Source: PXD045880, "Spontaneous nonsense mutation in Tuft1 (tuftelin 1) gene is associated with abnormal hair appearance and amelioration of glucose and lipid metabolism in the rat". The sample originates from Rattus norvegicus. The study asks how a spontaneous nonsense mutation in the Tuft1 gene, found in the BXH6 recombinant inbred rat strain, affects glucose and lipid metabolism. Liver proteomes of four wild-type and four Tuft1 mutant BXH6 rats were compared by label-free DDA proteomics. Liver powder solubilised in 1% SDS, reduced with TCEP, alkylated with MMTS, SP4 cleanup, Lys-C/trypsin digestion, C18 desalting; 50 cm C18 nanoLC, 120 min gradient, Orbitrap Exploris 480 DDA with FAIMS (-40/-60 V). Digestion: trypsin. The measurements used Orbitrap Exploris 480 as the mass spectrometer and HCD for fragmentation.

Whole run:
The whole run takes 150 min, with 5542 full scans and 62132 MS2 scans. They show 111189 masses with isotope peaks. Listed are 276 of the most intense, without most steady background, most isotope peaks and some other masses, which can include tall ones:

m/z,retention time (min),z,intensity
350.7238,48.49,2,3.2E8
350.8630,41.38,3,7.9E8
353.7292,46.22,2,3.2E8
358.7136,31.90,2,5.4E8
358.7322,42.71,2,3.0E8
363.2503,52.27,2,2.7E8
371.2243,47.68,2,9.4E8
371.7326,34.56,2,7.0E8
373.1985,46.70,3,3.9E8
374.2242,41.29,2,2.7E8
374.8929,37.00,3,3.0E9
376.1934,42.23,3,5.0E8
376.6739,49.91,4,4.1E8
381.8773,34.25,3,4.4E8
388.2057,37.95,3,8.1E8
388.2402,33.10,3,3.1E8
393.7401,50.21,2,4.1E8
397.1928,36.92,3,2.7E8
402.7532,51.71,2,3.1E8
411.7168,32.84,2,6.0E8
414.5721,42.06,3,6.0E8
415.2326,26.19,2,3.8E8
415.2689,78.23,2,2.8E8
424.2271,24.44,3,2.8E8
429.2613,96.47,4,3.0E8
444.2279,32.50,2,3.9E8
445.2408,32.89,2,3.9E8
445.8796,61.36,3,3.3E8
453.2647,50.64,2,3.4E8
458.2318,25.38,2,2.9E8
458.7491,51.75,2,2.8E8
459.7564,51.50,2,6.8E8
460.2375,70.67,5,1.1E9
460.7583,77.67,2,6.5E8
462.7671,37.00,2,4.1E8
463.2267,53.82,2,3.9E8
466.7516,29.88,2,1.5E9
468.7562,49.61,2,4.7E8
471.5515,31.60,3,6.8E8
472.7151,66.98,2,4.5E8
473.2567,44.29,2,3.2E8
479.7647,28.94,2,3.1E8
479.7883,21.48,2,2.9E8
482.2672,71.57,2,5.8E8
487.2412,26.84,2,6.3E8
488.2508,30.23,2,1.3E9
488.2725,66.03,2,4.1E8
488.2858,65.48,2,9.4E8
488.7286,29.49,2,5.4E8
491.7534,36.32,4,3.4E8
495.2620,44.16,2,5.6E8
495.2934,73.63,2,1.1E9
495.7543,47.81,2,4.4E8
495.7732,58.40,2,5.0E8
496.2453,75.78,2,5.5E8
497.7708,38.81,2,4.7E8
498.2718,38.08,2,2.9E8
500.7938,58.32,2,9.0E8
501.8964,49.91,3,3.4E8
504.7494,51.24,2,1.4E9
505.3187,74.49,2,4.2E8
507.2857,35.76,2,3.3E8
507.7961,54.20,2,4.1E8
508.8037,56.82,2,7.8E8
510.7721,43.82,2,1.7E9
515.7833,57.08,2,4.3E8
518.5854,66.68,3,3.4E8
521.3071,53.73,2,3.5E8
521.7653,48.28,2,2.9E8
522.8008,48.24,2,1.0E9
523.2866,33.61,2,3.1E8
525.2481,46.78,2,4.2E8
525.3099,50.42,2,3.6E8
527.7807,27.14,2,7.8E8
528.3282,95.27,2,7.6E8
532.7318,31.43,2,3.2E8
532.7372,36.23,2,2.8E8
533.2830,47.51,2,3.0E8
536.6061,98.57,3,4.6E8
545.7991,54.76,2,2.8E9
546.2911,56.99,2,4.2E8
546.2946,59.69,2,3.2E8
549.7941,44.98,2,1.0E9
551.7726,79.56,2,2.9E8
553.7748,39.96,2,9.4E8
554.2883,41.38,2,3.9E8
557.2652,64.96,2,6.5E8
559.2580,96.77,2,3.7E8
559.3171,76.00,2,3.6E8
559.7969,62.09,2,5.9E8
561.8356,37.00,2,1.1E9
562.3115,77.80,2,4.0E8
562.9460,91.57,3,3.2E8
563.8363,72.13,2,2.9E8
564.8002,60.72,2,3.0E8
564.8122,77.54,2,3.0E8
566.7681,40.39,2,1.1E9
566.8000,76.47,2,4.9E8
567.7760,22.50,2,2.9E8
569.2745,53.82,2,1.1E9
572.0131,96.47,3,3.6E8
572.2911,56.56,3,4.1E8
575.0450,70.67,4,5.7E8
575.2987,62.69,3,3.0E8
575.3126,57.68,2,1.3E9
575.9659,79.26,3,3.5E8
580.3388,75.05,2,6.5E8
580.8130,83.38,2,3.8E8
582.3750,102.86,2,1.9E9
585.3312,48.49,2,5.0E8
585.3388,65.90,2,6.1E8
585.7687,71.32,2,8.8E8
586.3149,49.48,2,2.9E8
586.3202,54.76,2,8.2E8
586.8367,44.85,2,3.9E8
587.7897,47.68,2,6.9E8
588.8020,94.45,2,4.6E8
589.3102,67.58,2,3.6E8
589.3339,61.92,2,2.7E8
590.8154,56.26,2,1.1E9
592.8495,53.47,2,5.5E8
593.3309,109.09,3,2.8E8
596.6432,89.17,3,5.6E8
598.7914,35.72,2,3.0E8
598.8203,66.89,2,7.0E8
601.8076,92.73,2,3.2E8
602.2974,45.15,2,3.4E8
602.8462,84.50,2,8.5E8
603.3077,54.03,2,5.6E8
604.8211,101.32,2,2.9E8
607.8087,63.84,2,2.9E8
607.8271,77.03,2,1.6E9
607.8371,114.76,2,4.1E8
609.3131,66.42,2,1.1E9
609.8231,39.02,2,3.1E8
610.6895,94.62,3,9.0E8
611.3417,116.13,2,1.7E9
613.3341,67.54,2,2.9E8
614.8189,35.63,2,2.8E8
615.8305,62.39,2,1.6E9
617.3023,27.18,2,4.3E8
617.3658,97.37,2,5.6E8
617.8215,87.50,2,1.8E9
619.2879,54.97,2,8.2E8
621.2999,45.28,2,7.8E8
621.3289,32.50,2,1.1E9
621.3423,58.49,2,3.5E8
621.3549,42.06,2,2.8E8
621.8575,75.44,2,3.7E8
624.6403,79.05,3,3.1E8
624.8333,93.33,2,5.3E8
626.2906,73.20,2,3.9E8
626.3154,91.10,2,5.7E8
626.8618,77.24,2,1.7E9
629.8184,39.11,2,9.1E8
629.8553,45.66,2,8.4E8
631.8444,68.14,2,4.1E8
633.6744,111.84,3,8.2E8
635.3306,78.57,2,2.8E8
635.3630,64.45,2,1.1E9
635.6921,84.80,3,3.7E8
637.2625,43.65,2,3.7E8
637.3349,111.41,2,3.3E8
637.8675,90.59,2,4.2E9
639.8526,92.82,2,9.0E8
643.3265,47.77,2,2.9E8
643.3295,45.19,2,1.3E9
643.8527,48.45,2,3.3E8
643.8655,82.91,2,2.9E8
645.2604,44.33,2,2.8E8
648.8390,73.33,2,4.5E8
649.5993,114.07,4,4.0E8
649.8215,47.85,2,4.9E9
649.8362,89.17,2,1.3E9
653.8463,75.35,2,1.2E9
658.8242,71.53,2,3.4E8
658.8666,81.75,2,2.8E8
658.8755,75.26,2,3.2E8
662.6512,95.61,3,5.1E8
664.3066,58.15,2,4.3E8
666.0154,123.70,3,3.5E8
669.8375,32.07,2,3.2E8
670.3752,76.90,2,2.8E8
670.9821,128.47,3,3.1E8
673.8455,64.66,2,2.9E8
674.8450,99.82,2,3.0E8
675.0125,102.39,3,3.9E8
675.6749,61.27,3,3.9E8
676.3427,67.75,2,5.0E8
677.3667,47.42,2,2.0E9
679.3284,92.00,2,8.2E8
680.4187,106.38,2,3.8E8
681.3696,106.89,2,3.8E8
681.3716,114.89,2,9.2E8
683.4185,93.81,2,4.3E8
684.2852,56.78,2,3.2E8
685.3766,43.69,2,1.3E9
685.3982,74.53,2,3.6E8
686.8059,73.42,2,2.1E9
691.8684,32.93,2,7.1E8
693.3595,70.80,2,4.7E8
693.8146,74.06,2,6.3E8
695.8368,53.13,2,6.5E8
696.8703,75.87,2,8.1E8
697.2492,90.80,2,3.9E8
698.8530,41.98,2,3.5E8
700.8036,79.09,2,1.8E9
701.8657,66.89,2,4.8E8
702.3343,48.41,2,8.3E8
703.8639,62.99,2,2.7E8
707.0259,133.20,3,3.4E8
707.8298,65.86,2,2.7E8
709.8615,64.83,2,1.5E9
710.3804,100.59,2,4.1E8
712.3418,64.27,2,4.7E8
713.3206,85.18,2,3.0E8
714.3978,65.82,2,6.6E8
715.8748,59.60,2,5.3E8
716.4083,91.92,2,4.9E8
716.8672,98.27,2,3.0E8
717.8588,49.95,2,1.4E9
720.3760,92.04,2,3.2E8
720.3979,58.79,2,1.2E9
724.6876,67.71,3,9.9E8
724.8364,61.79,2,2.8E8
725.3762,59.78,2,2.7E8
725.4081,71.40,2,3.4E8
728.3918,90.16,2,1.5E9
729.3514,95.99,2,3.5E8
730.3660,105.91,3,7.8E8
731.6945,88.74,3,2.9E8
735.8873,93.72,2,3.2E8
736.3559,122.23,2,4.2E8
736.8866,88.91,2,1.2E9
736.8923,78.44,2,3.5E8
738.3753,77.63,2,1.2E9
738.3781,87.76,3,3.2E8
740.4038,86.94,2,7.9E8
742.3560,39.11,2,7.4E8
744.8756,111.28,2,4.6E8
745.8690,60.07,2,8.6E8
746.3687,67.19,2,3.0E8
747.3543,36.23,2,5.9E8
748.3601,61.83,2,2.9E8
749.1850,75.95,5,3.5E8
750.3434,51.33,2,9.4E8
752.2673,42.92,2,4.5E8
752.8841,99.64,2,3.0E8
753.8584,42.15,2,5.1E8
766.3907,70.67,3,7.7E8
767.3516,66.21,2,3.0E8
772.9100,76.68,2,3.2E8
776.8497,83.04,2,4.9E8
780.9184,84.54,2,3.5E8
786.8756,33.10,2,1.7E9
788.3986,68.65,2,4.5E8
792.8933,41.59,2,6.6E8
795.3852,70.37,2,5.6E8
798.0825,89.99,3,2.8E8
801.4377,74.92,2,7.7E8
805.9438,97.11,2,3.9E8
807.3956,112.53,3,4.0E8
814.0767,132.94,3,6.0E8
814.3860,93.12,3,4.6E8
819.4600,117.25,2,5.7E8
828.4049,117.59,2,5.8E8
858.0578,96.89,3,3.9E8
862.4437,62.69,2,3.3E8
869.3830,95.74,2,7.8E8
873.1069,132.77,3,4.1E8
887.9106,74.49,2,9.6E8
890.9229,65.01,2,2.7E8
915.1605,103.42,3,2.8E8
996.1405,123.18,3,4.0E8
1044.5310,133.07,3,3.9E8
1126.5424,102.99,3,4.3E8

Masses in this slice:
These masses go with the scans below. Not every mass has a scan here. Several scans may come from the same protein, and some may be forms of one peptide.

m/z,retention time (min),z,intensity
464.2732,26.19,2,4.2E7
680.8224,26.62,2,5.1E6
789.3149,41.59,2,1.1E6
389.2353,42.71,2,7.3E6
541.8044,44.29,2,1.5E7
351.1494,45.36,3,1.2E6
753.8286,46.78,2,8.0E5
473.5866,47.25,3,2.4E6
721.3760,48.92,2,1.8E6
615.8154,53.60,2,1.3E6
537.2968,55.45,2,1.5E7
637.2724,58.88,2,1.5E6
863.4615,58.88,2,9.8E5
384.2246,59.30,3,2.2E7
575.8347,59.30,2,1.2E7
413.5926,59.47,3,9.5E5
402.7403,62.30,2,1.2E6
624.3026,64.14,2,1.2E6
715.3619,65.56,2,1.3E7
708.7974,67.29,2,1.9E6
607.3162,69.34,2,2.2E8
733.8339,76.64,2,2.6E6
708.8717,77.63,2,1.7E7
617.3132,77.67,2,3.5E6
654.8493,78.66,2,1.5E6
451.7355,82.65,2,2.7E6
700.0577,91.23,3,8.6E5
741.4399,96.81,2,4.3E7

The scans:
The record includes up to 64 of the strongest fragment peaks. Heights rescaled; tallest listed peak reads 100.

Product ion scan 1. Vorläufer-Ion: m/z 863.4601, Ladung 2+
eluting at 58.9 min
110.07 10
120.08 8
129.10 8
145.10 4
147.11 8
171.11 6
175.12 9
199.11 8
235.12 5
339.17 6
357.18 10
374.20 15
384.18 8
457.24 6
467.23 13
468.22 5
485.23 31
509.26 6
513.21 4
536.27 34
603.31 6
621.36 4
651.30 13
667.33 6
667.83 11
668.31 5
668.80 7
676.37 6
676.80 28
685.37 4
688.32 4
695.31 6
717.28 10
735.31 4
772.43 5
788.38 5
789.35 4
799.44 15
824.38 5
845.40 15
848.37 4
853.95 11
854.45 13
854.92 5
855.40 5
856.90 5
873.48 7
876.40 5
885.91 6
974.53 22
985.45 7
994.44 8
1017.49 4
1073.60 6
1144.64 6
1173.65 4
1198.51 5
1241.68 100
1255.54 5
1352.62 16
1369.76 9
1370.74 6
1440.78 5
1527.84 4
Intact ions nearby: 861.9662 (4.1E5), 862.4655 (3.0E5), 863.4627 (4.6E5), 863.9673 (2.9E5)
Plausible peptides:
1. TPSAQPAVTTVQEQLR [firm, 99%]
Source protein: spleen exonuclease (Pld4, A6KBW2)
Explained peaks: 1241.68 y(11); 485.23 b(5); 974.53 y(8); 467.23 b(5)-H2O; 854.45 precursor-H2O++; 357.18 b(4); 1369.76 y(12); 175.12 y(1); 199.11 b(2); 873.48 y(7); 676.37 y(12)-H2O++; 1144.64 y(10); 171.11 a(2); 457.24 a(5); 339.17 b(4)-H2O; 1073.60 y(9); 1440.78 y(13); 772.43 y(6); 685.37 y(12)++; 1527.84 y(14)

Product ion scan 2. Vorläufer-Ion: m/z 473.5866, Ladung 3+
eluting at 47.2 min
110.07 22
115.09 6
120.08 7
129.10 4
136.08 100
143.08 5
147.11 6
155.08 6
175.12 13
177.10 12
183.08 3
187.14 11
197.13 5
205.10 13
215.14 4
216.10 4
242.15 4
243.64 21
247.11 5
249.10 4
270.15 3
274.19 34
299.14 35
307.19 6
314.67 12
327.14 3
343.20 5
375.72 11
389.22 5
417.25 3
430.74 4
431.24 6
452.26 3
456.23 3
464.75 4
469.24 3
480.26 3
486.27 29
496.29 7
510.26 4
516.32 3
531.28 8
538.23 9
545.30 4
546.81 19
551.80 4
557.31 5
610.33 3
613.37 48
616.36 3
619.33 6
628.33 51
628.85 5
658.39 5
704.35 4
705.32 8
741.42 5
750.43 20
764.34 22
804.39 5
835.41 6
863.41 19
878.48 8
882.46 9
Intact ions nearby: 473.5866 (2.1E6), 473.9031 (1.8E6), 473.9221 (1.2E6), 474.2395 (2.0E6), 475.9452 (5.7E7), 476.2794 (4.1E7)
Plausible peptides:
1. YYTLQHPVIER [firm, 99%]
Source protein: 2'-5'-oligoadenylate synthase-like protein 1 (Oasl, G3V645)
Explained peaks: 136.08 immonium Y; 613.37 y(5); 299.14 a(2); 110.07 immonium H; 750.43 y(6); 546.81 y(9)++; 175.12 y(1); 187.14 internal-TL-CO; 375.72 y(6)++; 878.48 y(7); 496.29 y(8)++; 307.19 y(5)++; 431.24 y(7)-NH3++; 619.33 y(10)-H2O++; 343.20 internal-TLQ; 197.13 internal-PV; 242.15 internal-LQ; 430.74 y(7)-H2O++; 215.14 internal-TL; 327.14 b(2); 480.26 internal-TLQH; 417.25 y(3); 516.32 y(4)

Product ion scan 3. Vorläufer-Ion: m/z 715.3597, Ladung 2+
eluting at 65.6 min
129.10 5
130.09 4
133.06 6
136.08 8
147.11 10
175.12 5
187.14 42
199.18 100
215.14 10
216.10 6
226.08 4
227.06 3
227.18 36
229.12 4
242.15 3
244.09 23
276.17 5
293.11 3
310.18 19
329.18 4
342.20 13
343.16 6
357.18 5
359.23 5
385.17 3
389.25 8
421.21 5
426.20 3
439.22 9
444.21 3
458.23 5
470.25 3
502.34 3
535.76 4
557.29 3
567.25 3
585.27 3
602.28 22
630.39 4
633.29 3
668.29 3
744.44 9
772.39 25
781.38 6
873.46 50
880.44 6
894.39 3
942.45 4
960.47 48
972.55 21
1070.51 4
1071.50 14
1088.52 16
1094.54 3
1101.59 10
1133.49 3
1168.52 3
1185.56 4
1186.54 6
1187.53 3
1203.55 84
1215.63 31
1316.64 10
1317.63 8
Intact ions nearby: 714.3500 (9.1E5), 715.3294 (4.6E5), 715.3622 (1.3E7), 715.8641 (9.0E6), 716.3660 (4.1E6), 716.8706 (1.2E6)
Plausible peptides:
1. LLDQSTGLYEYK [good, 90%]
Source protein: Phosphatidylcholine transfer protein (Pctp, P53809)
Explained peaks: 199.18 a(2); 1203.55 y(10); 960.47 y(8); 227.18 b(2); 772.39 y(6); 244.09 internal-DQ; 602.28 y(4); 310.18 y(2); 1088.52 y(9); 1071.50 y(9)-NH3; 342.20 b(3); 1316.64 y(11); 147.11 y(1); 439.22 y(3); 136.08 immonium Y; 216.10 internal-QS; 421.21 y(3)-H2O; 357.18 internal-LDQ; 129.10 y(1)-H2O; 1185.56 y(10)-H2O; 229.12 internal-LD; 130.09 y(1)-NH3; 942.45 y(8)-H2O; 535.76 y(9)-H2O++; 1070.51 y(9)-H2O; 444.21 internal-LDQS; 293.11 internal-YE; 557.29 b(5)

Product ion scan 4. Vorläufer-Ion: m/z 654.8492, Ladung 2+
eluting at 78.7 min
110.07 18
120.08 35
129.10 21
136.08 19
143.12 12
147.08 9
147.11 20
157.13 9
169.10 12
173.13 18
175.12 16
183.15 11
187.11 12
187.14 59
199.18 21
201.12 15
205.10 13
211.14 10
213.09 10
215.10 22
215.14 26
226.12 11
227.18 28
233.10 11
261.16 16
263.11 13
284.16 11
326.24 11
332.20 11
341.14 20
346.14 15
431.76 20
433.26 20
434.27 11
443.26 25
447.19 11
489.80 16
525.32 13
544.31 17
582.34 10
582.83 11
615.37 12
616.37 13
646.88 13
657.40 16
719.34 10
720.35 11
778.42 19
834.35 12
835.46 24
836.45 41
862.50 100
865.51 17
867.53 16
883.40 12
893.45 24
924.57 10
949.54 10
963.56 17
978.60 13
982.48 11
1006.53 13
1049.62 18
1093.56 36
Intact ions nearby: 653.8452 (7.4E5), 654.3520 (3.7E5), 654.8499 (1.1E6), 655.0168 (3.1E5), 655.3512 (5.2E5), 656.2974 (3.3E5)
Plausible peptides:
1. VDMTPAYGLTLK [good, 90%]
Source protein: Cytochrome P450 1A1 (Cyp1a1, P00185)
Explained peaks: 862.50 y(8); 215.10 b(2); 129.10 y(1)-H2O; 431.76 y(8)++; 147.11 y(1); 136.08 immonium Y; 963.56 y(9); 346.14 b(3); 187.11 a(2); 447.19 b(4)

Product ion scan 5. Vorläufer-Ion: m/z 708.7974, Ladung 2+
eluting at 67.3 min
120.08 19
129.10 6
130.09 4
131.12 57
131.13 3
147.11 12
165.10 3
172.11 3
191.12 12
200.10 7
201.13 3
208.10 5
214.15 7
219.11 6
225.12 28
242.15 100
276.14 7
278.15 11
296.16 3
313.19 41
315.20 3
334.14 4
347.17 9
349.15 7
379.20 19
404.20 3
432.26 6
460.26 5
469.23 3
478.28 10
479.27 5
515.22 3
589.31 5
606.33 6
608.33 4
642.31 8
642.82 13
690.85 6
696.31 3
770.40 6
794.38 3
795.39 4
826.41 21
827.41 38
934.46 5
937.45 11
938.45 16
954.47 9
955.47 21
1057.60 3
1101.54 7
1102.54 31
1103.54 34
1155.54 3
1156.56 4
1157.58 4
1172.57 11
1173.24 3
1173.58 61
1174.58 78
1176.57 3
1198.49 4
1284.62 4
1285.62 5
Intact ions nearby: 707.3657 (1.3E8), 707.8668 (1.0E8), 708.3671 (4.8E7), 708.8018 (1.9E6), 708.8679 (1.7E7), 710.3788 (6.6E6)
Plausible peptides:
1. AFDC[Methylthio]PETEYPAK [good, 90%]
Source protein: Nardilysin (Nrdc, P47245)
Explained peaks: 120.08 immonium F; 147.11 y(1); 191.12 a(2); 219.11 b(2); 129.10 y(1)-H2O; 934.46 y(8); 1198.49 y(10); 334.14 b(3); 130.09 y(1)-NH3; 315.20 y(3); 201.13 y(2)-NH3
Probably co-isolated: LQAFQGYQVTMK, 2+, precursor 707.36. Ions: 242.15 b(2); 278.15 y(2); 313.19 b(3); 379.20 y(3); 460.26 b(4); 606.33 y(5); 826.41 y(7); 954.47 y(8); 1101.54 y(9); 1172.57 y(10)

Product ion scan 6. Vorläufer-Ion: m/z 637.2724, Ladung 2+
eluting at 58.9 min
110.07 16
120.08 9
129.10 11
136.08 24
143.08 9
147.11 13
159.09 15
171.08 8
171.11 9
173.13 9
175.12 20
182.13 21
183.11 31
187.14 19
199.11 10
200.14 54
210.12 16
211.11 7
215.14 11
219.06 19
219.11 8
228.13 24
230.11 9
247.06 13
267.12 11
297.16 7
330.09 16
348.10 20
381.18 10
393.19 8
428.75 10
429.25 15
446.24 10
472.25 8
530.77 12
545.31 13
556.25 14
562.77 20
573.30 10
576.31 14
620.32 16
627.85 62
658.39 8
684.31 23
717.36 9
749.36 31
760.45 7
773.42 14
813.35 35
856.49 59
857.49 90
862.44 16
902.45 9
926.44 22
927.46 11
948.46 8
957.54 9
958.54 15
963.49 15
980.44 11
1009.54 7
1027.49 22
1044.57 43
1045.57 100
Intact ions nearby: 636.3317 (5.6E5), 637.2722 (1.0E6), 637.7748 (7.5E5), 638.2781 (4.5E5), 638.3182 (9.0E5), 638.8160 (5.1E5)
Plausible peptides:
1. C[Methylthio]PTLEQYAM[Oxidation]R [firm, 99%]
Source protein: T-complex protein 1 subunit epsilon (Cct5, Q68FQ0)
Explained peaks: 813.35 y(6); 749.36 y(6)-CH4SO; 136.08 immonium Y; 684.31 y(5); 926.44 y(7); 1027.49 y(8); 175.12 y(1); 348.10 b(3); 562.77 y(9)++; 219.06 a(2); 330.09 b(3)-H2O; 620.32 y(5)-CH4SO; 862.44 y(7)-CH4SO; 963.49 y(8)-CH4SO; 556.25 y(4); 247.06 b(2); 530.77 y(9)-CH4SO++; 393.19 y(3)

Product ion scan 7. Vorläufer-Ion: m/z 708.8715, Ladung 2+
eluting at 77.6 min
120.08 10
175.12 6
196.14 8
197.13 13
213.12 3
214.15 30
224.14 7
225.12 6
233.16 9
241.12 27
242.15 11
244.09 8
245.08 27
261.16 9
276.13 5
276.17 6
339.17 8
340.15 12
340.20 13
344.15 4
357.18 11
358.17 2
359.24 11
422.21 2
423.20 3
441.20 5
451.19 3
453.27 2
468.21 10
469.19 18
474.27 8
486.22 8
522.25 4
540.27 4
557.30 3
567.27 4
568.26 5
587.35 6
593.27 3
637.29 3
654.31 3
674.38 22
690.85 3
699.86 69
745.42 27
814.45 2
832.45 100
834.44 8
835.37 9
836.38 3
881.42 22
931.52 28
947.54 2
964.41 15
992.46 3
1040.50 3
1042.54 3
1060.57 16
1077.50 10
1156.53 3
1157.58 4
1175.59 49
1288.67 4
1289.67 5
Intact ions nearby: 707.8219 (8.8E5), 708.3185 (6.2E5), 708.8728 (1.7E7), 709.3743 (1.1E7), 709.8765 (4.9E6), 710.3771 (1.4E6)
Plausible peptides:
1. QLDEVSASIDALR [firm, 99%]
Source protein: 2-Hydroxyacid oxidase 2 (Hao2, Q07523)
Explained peaks: 832.45 y(8); 699.86 precursor-H2O++; 1175.59 y(11); 214.15 a(2); 931.52 y(9); 245.08 internal-DE; 745.42 y(7); 674.38 y(6); 469.19 b(4)-NH3; 1060.57 y(10); 340.15 b(3)-NH3; 359.24 y(3); 242.15 b(2); 357.18 b(3); 468.21 b(4)-H2O; 486.22 b(4); 339.17 b(3)-H2O; 474.27 y(4); 224.14 b(2)-H2O; 175.12 y(1); 225.12 b(2)-NH3; 587.35 y(5); 1289.67 y(12) iso1; 568.26 b(5)-NH3; 1288.67 y(12); 1157.58 y(11)-H2O; 344.15 internal-DEV; 567.27 b(5)-H2O; 654.31 b(6)-H2O; 814.45 y(8)-H2O

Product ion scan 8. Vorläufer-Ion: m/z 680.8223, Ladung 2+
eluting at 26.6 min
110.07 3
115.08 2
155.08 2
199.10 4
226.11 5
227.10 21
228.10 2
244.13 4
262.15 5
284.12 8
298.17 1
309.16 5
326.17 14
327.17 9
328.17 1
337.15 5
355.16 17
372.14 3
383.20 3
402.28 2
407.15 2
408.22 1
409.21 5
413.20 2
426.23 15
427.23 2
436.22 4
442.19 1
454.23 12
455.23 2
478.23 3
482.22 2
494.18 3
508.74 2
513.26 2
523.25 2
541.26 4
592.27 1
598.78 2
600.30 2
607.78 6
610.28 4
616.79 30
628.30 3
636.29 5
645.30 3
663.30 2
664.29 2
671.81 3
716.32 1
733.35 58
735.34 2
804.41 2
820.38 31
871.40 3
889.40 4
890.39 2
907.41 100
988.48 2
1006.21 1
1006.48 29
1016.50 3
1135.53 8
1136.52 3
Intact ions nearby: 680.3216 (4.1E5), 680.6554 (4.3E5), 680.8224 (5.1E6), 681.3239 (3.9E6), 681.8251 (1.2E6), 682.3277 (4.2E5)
Plausible peptides:
1. AGPEVSSPGTSESR [firm, 99%]
Source protein: Adenosine 5'-monophosphoramidase HINT3 (Hint3, Q8K3P7)
Explained peaks: 907.41 y(9); 733.35 y(7); 820.38 y(8); 616.79 y(12)++; 1006.48 y(10); 227.10 internal-PE; 355.16 b(4); 426.23 a(5); 326.17 internal-PEV; 454.23 b(5); 327.17 a(4); 1135.53 y(11); 284.12 internal-GPE; 607.78 y(12)-H2O++; 262.15 y(2); 636.29 y(6); 337.15 b(4)-H2O; 541.26 b(6); 889.40 y(9)-H2O; 610.28 b(7)-H2O; 436.22 b(5)-H2O; 628.30 b(7); 478.23 y(4); 671.81 precursor-H2O++; 645.30 y(13)++; 523.25 b(6)-H2O; 890.39 y(9)-NH3; 600.30 a(7); 988.48 y(10)-H2O; 716.32 y(7)-NH3

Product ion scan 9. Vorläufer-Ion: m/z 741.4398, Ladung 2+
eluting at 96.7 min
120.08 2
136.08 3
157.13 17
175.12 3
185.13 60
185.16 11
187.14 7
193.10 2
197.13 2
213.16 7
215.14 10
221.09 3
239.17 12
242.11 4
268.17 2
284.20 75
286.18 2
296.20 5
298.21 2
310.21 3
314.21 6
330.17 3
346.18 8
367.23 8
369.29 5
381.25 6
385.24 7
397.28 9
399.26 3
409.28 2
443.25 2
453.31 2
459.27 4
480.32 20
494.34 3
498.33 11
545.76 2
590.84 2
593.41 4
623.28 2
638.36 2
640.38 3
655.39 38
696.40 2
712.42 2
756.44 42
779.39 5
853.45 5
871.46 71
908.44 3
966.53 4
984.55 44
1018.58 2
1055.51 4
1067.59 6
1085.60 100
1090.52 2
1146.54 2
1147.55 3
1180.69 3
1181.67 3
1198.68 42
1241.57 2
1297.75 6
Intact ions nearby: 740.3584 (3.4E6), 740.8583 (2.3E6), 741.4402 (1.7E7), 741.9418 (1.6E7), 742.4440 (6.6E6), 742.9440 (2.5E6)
Plausible peptides:
1. ALVITIDTPVLGNR [firm, 99%]
Source protein: 2-Hydroxyacid oxidase 2 (Hao2, Q07523)
Explained peaks: 1085.60 y(10); 284.20 b(3); 871.46 y(8); 185.13 b(2); 984.55 y(9); 1198.68 y(11); 756.44 y(7); 655.39 y(6); 480.32 b(5)-H2O; 157.13 a(2); 498.33 b(5); 215.14 internal-IT; 397.28 b(4); 367.23 internal-PVLG; 346.18 y(3); 187.14 internal-IT-CO; 213.16 internal-LV; 1067.59 y(10)-H2O; 1297.75 y(12); 314.21 internal-VIT; 296.20 internal-VIT-H2O; 369.29 a(4); 853.45 y(8)-H2O; 459.27 y(4); 593.41 b(6)-H2O; 175.12 y(1); 330.17 internal-TID; 640.38 y(12)-H2O++; 310.21 internal-PVL; 590.84 y(11)-H2O++; 197.13 internal-PV; 638.36 y(6)-NH3; 443.25 internal-ITID

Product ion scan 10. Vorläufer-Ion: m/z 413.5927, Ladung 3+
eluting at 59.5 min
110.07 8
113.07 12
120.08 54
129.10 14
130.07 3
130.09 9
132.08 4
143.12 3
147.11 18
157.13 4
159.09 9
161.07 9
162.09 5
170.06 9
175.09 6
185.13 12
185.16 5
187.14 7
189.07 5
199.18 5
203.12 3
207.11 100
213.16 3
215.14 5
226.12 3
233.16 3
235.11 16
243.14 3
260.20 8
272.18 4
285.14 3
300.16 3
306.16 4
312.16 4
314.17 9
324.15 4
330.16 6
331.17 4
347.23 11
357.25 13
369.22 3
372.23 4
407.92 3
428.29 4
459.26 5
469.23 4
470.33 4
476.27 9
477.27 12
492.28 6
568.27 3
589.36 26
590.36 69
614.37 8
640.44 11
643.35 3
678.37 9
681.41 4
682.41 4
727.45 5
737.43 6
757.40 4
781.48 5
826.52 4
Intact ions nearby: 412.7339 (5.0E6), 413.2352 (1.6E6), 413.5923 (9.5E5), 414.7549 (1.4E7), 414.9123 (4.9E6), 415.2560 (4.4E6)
Plausible peptides:
1. WLIVINKPQK [fair, 80%]
Source protein: a variant or close relative of Integral membrane transport protein UST5r (Ust5r, A0A9K3Y8C4), if the peptide is right
Explained peaks: 147.11 y(1); 129.10 y(1)-H2O; 130.09 y(1)-NH3; 159.09 immonium W; 614.37 y(5); 727.45 y(6); 372.23 y(3); 826.52 y(7); 272.18 a(2); 407.92 precursor-NH3+++

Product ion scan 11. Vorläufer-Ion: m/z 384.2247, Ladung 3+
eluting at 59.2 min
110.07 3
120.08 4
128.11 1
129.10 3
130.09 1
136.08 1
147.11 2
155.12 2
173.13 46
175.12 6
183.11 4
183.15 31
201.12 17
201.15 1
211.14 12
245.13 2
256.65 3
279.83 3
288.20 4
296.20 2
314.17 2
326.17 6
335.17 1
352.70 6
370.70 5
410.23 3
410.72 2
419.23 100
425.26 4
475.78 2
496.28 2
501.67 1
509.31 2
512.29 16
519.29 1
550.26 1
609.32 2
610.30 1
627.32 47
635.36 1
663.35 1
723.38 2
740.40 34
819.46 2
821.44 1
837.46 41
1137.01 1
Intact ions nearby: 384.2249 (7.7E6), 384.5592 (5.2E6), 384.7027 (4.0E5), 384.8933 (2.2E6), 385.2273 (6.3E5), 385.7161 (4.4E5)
Plausible peptides:
1. ISIPLDSHLR [firm, 99%]
Source protein: Integral membrane transport protein UST5r (Ust5r, A0A9K3Y8C4)
Explained peaks: 419.23 y(7)++; 627.32 y(5); 173.13 a(2); 837.46 y(7); 740.40 y(6); 183.15 internal-IP-CO; 201.12 b(2); 512.29 y(4); 211.14 internal-IP; 175.12 y(1); 326.17 internal-PLD; 370.70 y(6)++; 183.11 b(2)-H2O; 288.20 y(2); 425.26 y(3); 110.07 immonium H; 279.83 y(7)+++; 256.65 y(4)++; 410.23 y(7)-H2O++; 314.17 y(5)++; 475.78 y(8)++; 723.38 y(6)-NH3; 296.20 b(3)-H2O; 519.29 y(9)++; 550.26 internal-PLDSH

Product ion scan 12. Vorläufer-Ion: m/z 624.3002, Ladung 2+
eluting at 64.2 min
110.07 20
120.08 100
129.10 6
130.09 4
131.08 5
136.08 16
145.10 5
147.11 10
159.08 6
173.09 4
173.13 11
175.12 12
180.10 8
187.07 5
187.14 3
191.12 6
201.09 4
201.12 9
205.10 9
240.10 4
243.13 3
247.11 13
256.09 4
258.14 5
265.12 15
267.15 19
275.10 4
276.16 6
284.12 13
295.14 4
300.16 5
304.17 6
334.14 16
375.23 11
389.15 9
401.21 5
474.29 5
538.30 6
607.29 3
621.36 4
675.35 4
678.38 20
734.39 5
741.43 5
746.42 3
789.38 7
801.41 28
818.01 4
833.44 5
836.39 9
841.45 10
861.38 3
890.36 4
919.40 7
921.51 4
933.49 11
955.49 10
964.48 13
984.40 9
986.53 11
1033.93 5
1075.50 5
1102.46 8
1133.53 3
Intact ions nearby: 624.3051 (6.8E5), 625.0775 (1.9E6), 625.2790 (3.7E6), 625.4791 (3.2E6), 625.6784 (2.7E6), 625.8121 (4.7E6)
Plausible peptides:
1. EYNYGFVVEK [firm, 99%]
Source protein: Multivesicular body subunit 12A (Mvb12a, Q6P777)
Explained peaks: 120.08 immonium F; 678.38 y(6); 136.08 immonium Y; 265.12 a(2); 375.23 y(3); 955.49 y(8); 147.11 y(1); 841.45 y(7); 389.15 b(3)-H2O; 304.17 internal-GFV; 276.16 y(2); 129.10 y(1)-H2O; 258.14 y(2)-H2O; 474.29 y(4); 275.10 b(2)-H2O; 130.09 y(1)-NH3; 621.36 y(5)

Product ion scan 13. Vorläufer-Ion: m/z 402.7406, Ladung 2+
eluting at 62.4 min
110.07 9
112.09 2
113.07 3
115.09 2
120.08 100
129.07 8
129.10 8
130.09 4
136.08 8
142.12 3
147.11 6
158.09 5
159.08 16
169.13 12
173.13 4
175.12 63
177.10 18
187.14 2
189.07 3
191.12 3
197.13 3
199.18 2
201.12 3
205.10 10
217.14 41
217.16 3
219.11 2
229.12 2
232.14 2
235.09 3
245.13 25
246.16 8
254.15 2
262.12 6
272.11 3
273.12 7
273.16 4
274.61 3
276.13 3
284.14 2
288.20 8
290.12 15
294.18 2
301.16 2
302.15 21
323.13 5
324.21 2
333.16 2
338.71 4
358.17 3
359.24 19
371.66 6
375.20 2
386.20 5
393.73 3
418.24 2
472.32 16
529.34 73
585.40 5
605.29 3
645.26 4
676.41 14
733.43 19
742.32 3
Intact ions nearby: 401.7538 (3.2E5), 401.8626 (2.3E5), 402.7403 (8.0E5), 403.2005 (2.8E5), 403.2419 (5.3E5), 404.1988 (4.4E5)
Plausible peptides:
1. AGFGLLAR [firm, 98%]
Source protein: RNA helicase (Dhx58, D3ZD46)
Explained peaks: 120.08 immonium F; 529.34 y(5); 175.12 y(1); 359.24 y(3); 733.43 y(7); 177.10 internal-GF-CO; 472.32 y(4); 676.41 y(6); 205.10 internal-GF; 246.16 y(2); 129.07 b(2); 262.12 internal-GFG; 158.09 y(1)-NH3; 338.71 y(6)++; 276.13 b(3); 393.73 precursor-H2O++; 333.16 b(4); 375.20 internal-GFGL; 112.09 immonium R-NH3

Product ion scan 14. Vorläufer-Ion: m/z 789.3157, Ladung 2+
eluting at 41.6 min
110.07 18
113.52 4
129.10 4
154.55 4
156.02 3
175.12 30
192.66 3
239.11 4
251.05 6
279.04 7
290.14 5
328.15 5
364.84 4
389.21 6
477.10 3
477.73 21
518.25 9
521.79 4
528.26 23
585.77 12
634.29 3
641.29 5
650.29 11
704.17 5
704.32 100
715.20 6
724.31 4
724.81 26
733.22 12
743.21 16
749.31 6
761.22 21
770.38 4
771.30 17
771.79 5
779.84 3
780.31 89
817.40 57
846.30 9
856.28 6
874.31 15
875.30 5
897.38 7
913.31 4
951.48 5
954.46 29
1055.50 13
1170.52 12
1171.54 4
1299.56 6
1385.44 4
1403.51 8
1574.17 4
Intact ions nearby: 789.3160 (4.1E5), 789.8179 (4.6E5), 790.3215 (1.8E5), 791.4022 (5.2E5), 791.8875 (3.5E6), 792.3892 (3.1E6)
Plausible peptides:
1. EC[Methylthio]EDTHLGEEVDR [firm, 99%]
Source protein: Nardilysin (Nrdc, P47245)
Explained peaks: 704.32 y(6); 780.31 precursor-H2O++; 817.40 y(7); 175.12 y(1); 954.46 y(8); 528.26 y(9)++; 761.22 b(6); 477.73 y(8)++; 110.07 immonium H; 743.21 b(6)-H2O; 874.31 b(7); 1055.50 y(9); 1170.52 y(10); 585.77 y(10)++; 650.29 y(11)++; 846.30 a(7); 518.25 y(4); 1403.51 b(12); 279.04 b(2); 389.21 y(3); 251.05 a(2); 1299.56 y(11); 856.28 b(7)-H2O; 641.29 y(11)-H2O++; 290.14 y(2); 239.11 internal-TH; 913.31 b(8)-H2O

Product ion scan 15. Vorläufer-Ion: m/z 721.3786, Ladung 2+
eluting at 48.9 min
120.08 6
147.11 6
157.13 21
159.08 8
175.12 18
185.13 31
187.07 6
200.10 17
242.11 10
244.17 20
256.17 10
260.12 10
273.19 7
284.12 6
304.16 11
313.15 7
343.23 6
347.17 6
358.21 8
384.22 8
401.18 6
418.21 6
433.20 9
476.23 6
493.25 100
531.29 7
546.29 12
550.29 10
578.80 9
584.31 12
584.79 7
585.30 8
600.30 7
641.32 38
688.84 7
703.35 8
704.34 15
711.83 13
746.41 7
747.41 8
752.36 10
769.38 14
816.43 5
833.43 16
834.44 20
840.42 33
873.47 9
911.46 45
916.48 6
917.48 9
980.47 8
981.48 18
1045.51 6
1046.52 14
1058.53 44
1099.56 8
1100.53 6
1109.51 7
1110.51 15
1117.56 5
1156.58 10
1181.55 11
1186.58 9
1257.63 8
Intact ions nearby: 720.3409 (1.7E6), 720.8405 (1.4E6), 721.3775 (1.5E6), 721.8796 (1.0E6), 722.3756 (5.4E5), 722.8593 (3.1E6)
Plausible peptides:
1. ALAQFAAQGPENPK [firm, 99%]
Source protein: RNA helicase (Dhx58, D3ZD46)
Explained peaks: 911.46 y(9); 1058.53 y(10); 641.32 y(6); 840.42 y(8); 185.13 b(2); 157.13 a(2); 244.17 y(2); 200.10 internal-AQ; 769.38 y(7); 584.31 y(5); 1181.55 b(12)-NH3; 256.17 b(3); 752.36 y(7)-NH3; 1186.58 y(11); 358.21 y(3); 1257.63 y(12); 585.30 b(6)-NH3; 384.22 b(4); 584.79 y(11)-H2O++; 531.29 b(5); 418.21 internal-AQFA; 347.17 internal-AQF; 147.11 y(1); 120.08 immonium F; 284.12 internal-GPE
Probably co-isolated: TGTAEM[Oxidation]SSILEER, 2+, precursor 720.34. Ions: 159.08 b(2); 175.12 y(1); 260.12 b(3); 304.16 y(2); 433.20 y(3); 546.29 y(4); 833.43 y(7); 980.47 y(8); 1109.51 y(9)

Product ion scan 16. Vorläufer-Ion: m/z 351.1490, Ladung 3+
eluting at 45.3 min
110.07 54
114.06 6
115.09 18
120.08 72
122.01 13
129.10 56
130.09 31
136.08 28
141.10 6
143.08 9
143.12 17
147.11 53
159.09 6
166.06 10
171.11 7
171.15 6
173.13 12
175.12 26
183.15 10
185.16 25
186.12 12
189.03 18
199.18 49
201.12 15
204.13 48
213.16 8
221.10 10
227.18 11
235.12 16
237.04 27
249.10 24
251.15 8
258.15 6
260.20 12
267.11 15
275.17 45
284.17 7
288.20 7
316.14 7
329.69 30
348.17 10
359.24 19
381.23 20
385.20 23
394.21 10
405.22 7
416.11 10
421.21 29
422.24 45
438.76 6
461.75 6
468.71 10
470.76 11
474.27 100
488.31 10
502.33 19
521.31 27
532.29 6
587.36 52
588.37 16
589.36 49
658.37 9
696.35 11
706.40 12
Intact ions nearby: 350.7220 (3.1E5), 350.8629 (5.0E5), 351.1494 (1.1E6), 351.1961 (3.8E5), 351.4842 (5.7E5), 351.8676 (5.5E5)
Plausible peptides:
1. DC[Methylthio]EHVFAGK [firm, 99%]
Source protein: C4b-binding protein alpha chain (C4bpa, Q63514)
Explained peaks: 120.08 immonium F; 129.10 y(1)-H2O; 110.07 immonium H; 147.11 y(1); 204.13 y(2); 275.17 y(3); 422.24 y(4); 130.09 y(1)-NH3; 329.69 y(6)++; 521.31 y(5); 237.04 a(2); 385.20 y(7)-H2O++; 186.12 y(2)-H2O; 468.71 y(8)++; 394.21 y(7)++; 658.37 y(6); 258.15 y(3)-NH3

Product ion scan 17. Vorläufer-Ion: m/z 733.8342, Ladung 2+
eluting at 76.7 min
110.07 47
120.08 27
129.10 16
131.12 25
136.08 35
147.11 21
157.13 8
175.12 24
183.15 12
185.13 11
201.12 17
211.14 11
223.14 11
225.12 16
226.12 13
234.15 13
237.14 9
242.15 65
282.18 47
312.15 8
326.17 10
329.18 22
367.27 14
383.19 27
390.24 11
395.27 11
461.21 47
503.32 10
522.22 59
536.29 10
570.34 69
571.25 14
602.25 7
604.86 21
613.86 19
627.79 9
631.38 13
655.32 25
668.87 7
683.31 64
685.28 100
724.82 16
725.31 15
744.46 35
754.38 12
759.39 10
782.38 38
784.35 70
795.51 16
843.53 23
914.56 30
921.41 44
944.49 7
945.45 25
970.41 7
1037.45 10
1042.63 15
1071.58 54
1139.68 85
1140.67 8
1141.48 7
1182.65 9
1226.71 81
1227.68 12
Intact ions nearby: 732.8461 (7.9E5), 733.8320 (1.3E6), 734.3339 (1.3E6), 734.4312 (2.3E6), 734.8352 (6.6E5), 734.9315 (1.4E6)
Plausible peptides:
1. [Gln->pyro-Glu]-QTLGYHVYPTC[Methylthio]R [firm, 99%]
Source protein: Nardilysin (Nrdc, P47245)
Explained peaks: 685.28 y(5); 784.35 y(6); 683.31 b(6); 522.22 y(4); 110.07 immonium H; 461.21 y(7)++; 921.41 y(7); 782.38 b(7); 136.08 immonium Y; 383.19 b(4); 945.45 b(8); 655.32 a(6); 175.12 y(1); 724.82 precursor-H2O++; 725.31 precursor-NH3++; 571.25 y(9)++; 754.38 a(7); 326.17 b(3); 627.79 y(10)++; 1141.48 y(9)
Probably co-isolated: LQSPQAVLQLGVSK, 2+, precursor 734.43. Ions: 147.11 y(1); 234.15 y(2); 242.15 b(2); 329.18 b(3); 390.24 y(4); 744.46 y(7); 843.53 y(8); 914.56 y(9); 1042.63 y(10); 1139.68 y(11); 1226.71 y(12)

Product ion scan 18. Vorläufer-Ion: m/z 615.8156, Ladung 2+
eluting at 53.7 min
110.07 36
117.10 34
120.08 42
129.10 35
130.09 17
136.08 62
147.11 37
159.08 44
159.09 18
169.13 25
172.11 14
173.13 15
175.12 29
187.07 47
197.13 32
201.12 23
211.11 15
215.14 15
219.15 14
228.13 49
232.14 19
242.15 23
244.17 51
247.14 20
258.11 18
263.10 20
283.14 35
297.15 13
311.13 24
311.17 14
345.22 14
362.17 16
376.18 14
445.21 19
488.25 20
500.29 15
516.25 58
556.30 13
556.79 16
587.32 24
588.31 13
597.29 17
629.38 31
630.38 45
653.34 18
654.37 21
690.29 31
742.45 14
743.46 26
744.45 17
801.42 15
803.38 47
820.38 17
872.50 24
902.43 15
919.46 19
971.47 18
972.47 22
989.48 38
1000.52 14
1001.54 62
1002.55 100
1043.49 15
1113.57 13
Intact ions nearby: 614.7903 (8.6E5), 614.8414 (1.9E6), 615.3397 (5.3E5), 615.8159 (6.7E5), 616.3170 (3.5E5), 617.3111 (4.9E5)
Plausible peptides:
1. GALSVISEDDPK [firm, 99%]
Source protein: FHF complex subunit HOOK interacting protein 2A (Fhip2a, D4A3I5)
Explained peaks: 244.17 y(2); 803.38 y(7); 989.48 y(9); 147.11 y(1); 129.10 y(1)-H2O; 690.29 y(6); 242.15 b(3); 972.47 y(9)-H2O iso1; 971.47 y(9)-H2O; 130.09 y(1)-NH3; 902.43 y(8); 311.17 b(4)-H2O

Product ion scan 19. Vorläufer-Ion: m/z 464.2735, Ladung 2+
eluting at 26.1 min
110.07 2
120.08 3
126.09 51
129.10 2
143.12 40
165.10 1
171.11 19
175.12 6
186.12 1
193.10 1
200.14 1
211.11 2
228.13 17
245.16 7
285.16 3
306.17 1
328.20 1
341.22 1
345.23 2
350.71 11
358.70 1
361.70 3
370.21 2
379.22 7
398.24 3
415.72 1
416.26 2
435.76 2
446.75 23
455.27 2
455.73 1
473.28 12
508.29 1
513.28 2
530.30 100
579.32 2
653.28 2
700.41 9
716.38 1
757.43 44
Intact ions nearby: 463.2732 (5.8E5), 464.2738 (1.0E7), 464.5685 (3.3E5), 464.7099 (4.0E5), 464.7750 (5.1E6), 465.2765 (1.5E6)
Plausible peptides:
1. AVNIGQIGR [tentative, 40%]
2. AVNGIQIGR [speculative, 30%]
Explained peaks, assuming the first: 530.30 y(5); 757.43 y(7); 143.12 a(2); 171.11 b(2); 228.13 internal-NI; 473.28 y(4); 379.22 y(7)++; 175.12 y(1); 398.24 b(4); 285.16 b(3); 345.23 y(3); 513.28 y(5)-NH3; 328.20 y(3)-NH3; 200.14 internal-NI-CO

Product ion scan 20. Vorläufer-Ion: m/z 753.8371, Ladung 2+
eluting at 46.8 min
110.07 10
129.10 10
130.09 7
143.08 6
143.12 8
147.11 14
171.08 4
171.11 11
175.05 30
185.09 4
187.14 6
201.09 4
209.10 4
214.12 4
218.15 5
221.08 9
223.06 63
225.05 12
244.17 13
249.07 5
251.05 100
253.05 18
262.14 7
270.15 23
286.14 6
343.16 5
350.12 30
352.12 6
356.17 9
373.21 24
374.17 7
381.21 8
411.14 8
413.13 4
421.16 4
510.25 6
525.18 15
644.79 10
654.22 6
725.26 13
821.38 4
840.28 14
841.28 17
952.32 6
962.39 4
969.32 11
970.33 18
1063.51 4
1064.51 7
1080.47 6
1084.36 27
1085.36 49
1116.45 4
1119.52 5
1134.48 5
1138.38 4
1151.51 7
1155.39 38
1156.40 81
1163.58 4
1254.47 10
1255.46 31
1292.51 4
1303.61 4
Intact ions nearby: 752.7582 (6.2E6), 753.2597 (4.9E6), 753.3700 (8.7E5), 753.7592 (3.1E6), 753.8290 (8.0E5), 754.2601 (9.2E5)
Plausible peptides:
1. FAHAGSDVC[Methylthio]TVPEK [good, 90%]
Source protein: Lys-63-specific deubiquitinase BRCC36 (Brcc3, B2RYM5)
Explained peaks: 373.21 y(3); 147.11 y(1); 110.07 immonium H; 644.79 y(12)++; 129.10 y(1)-H2O; 356.17 b(3); 130.09 y(1)-NH3; 1151.51 y(11); 1080.47 y(10); 1134.48 b(11); 1116.45 b(11)-H2O; 821.38 y(7)

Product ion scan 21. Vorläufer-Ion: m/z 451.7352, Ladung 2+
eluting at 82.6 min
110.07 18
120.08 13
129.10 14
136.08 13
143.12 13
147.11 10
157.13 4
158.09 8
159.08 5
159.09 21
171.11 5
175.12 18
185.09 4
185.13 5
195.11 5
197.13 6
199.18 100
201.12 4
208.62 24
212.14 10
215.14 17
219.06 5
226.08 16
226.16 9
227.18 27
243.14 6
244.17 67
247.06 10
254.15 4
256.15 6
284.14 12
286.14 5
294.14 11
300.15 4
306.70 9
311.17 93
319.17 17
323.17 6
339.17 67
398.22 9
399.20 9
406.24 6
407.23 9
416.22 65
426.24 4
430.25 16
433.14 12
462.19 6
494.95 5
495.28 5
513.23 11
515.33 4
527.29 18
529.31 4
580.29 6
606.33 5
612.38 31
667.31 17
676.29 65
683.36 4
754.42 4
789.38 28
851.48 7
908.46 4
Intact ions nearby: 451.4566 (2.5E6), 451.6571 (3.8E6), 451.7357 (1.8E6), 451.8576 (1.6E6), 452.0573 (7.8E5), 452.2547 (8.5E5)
Plausible peptides:
1. IIC[Methylthio]PWPK [firm, 99%]
Source protein: C4b-binding protein alpha chain (C4bpa, Q63514)
Explained peaks: 199.18 a(2); 244.17 y(2); 676.29 y(5); 789.38 y(6); 227.18 b(2); 159.09 immonium W; 527.29 y(4); 430.25 y(3); 129.10 y(1)-H2O; 433.14 internal-C[Methylthio]PW; 147.11 y(1); 226.16 y(2)-H2O

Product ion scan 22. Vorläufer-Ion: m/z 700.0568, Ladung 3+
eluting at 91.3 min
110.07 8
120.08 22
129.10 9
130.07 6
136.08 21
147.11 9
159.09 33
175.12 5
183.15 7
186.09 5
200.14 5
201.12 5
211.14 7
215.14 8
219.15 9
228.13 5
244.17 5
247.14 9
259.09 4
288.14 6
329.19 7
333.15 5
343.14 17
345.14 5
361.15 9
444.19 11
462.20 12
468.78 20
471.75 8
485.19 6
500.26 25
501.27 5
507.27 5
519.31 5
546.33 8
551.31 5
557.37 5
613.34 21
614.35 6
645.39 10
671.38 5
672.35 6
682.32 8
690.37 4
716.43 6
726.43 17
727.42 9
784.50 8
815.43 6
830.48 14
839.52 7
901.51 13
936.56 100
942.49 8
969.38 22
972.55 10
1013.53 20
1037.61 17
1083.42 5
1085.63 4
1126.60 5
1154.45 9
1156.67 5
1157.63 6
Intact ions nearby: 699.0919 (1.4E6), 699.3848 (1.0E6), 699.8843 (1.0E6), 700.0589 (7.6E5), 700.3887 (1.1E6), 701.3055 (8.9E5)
Plausible peptides:
1. SKLEDIANAALAANAVTQVAK [firm, 99%]
Source protein: Sec1 family domain-containing protein 1 (Scfd1, Q62991)
Explained peaks: 1013.53 b(10); 830.48 y(8); 901.51 y(9); 972.55 y(10); 645.39 y(6); 129.10 y(1)-H2O; 147.11 y(1); 471.75 b(9)++; 546.33 y(5); 942.49 b(9); 614.35 y(13)++; 716.43 y(7); 1156.67 y(12); 507.27 b(10)++; 671.38 y(14)++; 200.14 y(2)-H2O; 201.12 y(2)-NH3; 1126.60 b(11); 1085.63 y(11)

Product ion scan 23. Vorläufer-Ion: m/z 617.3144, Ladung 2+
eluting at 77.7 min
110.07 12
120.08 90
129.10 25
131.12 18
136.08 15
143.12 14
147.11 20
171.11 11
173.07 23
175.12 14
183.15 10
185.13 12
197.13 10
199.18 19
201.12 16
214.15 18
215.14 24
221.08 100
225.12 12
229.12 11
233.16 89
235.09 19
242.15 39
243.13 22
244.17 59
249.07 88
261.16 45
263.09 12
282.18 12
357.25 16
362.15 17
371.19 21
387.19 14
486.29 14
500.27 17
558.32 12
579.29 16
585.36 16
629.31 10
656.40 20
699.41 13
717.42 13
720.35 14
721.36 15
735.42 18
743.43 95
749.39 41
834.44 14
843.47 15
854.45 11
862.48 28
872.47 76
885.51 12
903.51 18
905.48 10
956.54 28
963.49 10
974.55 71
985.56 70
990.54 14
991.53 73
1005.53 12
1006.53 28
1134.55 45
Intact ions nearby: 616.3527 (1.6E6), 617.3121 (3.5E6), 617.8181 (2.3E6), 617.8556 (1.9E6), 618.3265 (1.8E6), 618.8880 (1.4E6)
Plausible peptides:
1. VC[Methylthio]LESAVELPK [firm, 99%]
Source protein: Lys-63-specific deubiquitinase BRCC36 (Brcc3, B2RYM5)
Explained peaks: 221.08 a(2); 743.43 y(7); 249.07 b(2); 872.47 y(8); 985.56 y(9); 244.17 y(2); 1134.55 y(10); 129.10 y(1)-H2O; 147.11 y(1); 656.40 y(6); 362.15 b(3); 585.36 y(5); 357.25 y(3); 486.29 y(4); 387.19 internal-ESAV; 854.45 y(8)-H2O

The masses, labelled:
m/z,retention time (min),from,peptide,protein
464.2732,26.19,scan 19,AVNIGQIGR (only a guess),-
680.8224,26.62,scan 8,AGPEVSSPGTSESR,Hint3
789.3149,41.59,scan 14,EC[Methylthio]EDTHLGEEVDR,Nrdc
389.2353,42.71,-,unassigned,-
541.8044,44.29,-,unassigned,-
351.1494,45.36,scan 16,DC[Methylthio]EHVFAGK,C4bpa
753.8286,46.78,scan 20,FAHAGSDVC[Methylthio]TVPEK,Brcc3
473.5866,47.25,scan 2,YYTLQHPVIER,Oasl
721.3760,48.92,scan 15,ALAQFAAQGPENPK,Dhx58
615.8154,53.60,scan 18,GALSVISEDDPK,Fhip2a
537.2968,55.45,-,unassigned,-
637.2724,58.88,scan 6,C[Methylthio]PTLEQYAM[Oxidation]R,Cct5
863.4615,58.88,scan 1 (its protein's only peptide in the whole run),TPSAQPAVTTVQEQLR,Pld4 (rests on one peptide)
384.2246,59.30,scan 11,ISIPLDSHLR,Ust5r
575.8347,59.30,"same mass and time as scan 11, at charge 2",ISIPLDSHLR,Ust5r
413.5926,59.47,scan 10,WLIVINKPQK (uncertain),"a variant or close relative of Ust5r, if the peptide is right"
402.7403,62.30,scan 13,AGFGLLAR,Dhx58
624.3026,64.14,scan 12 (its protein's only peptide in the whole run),EYNYGFVVEK,Mvb12a (rests on one peptide)
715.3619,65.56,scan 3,LLDQSTGLYEYK,Pctp
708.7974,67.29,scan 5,AFDC[Methylthio]PETEYPAK,Nrdc
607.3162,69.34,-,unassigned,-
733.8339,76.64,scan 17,[Gln->pyro-Glu]-QTLGYHVYPTC[Methylthio]R,Nrdc
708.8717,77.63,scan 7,QLDEVSASIDALR,Hao2
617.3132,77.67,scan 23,VC[Methylthio]LESAVELPK,Brcc3
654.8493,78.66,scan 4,VDMTPAYGLTLK,Cyp1a1
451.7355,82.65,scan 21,IIC[Methylthio]PWPK,C4bpa
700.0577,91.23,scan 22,SKLEDIANAALAANAVTQVAK,Scfd1
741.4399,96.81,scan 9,ALVITIDTPVLGNR,Hao2

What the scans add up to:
- Scans 5, 14 and 17: 3 peptides of Nardilysin (Nrdc, P47245). These scans cover residues 682-693, 967-978 and 1037-1049 of its 1161 residues.
- Scans 7 and 9: 2 peptides of 2-Hydroxyacid oxidase 2 (Hao2, Q07523). These scans cover residues 152-165 and 252-264 of its 353 residues.
- Scans 13 and 15: 2 peptides of RNA helicase (Dhx58, D3ZD46). These scans cover residues 88-95 and 337-350 of its 678 residues.
- Scans 16 and 21: 2 peptides of C4b-binding protein alpha chain (C4bpa, Q63514). These scans cover residues 202-208 and 508-516 of its 558 residues.
- Scans 20 and 23: 2 peptides of Lys-63-specific deubiquitinase BRCC36 (Brcc3, B2RYM5). These scans cover residues 52-65 and 202-212 of its 291 residues.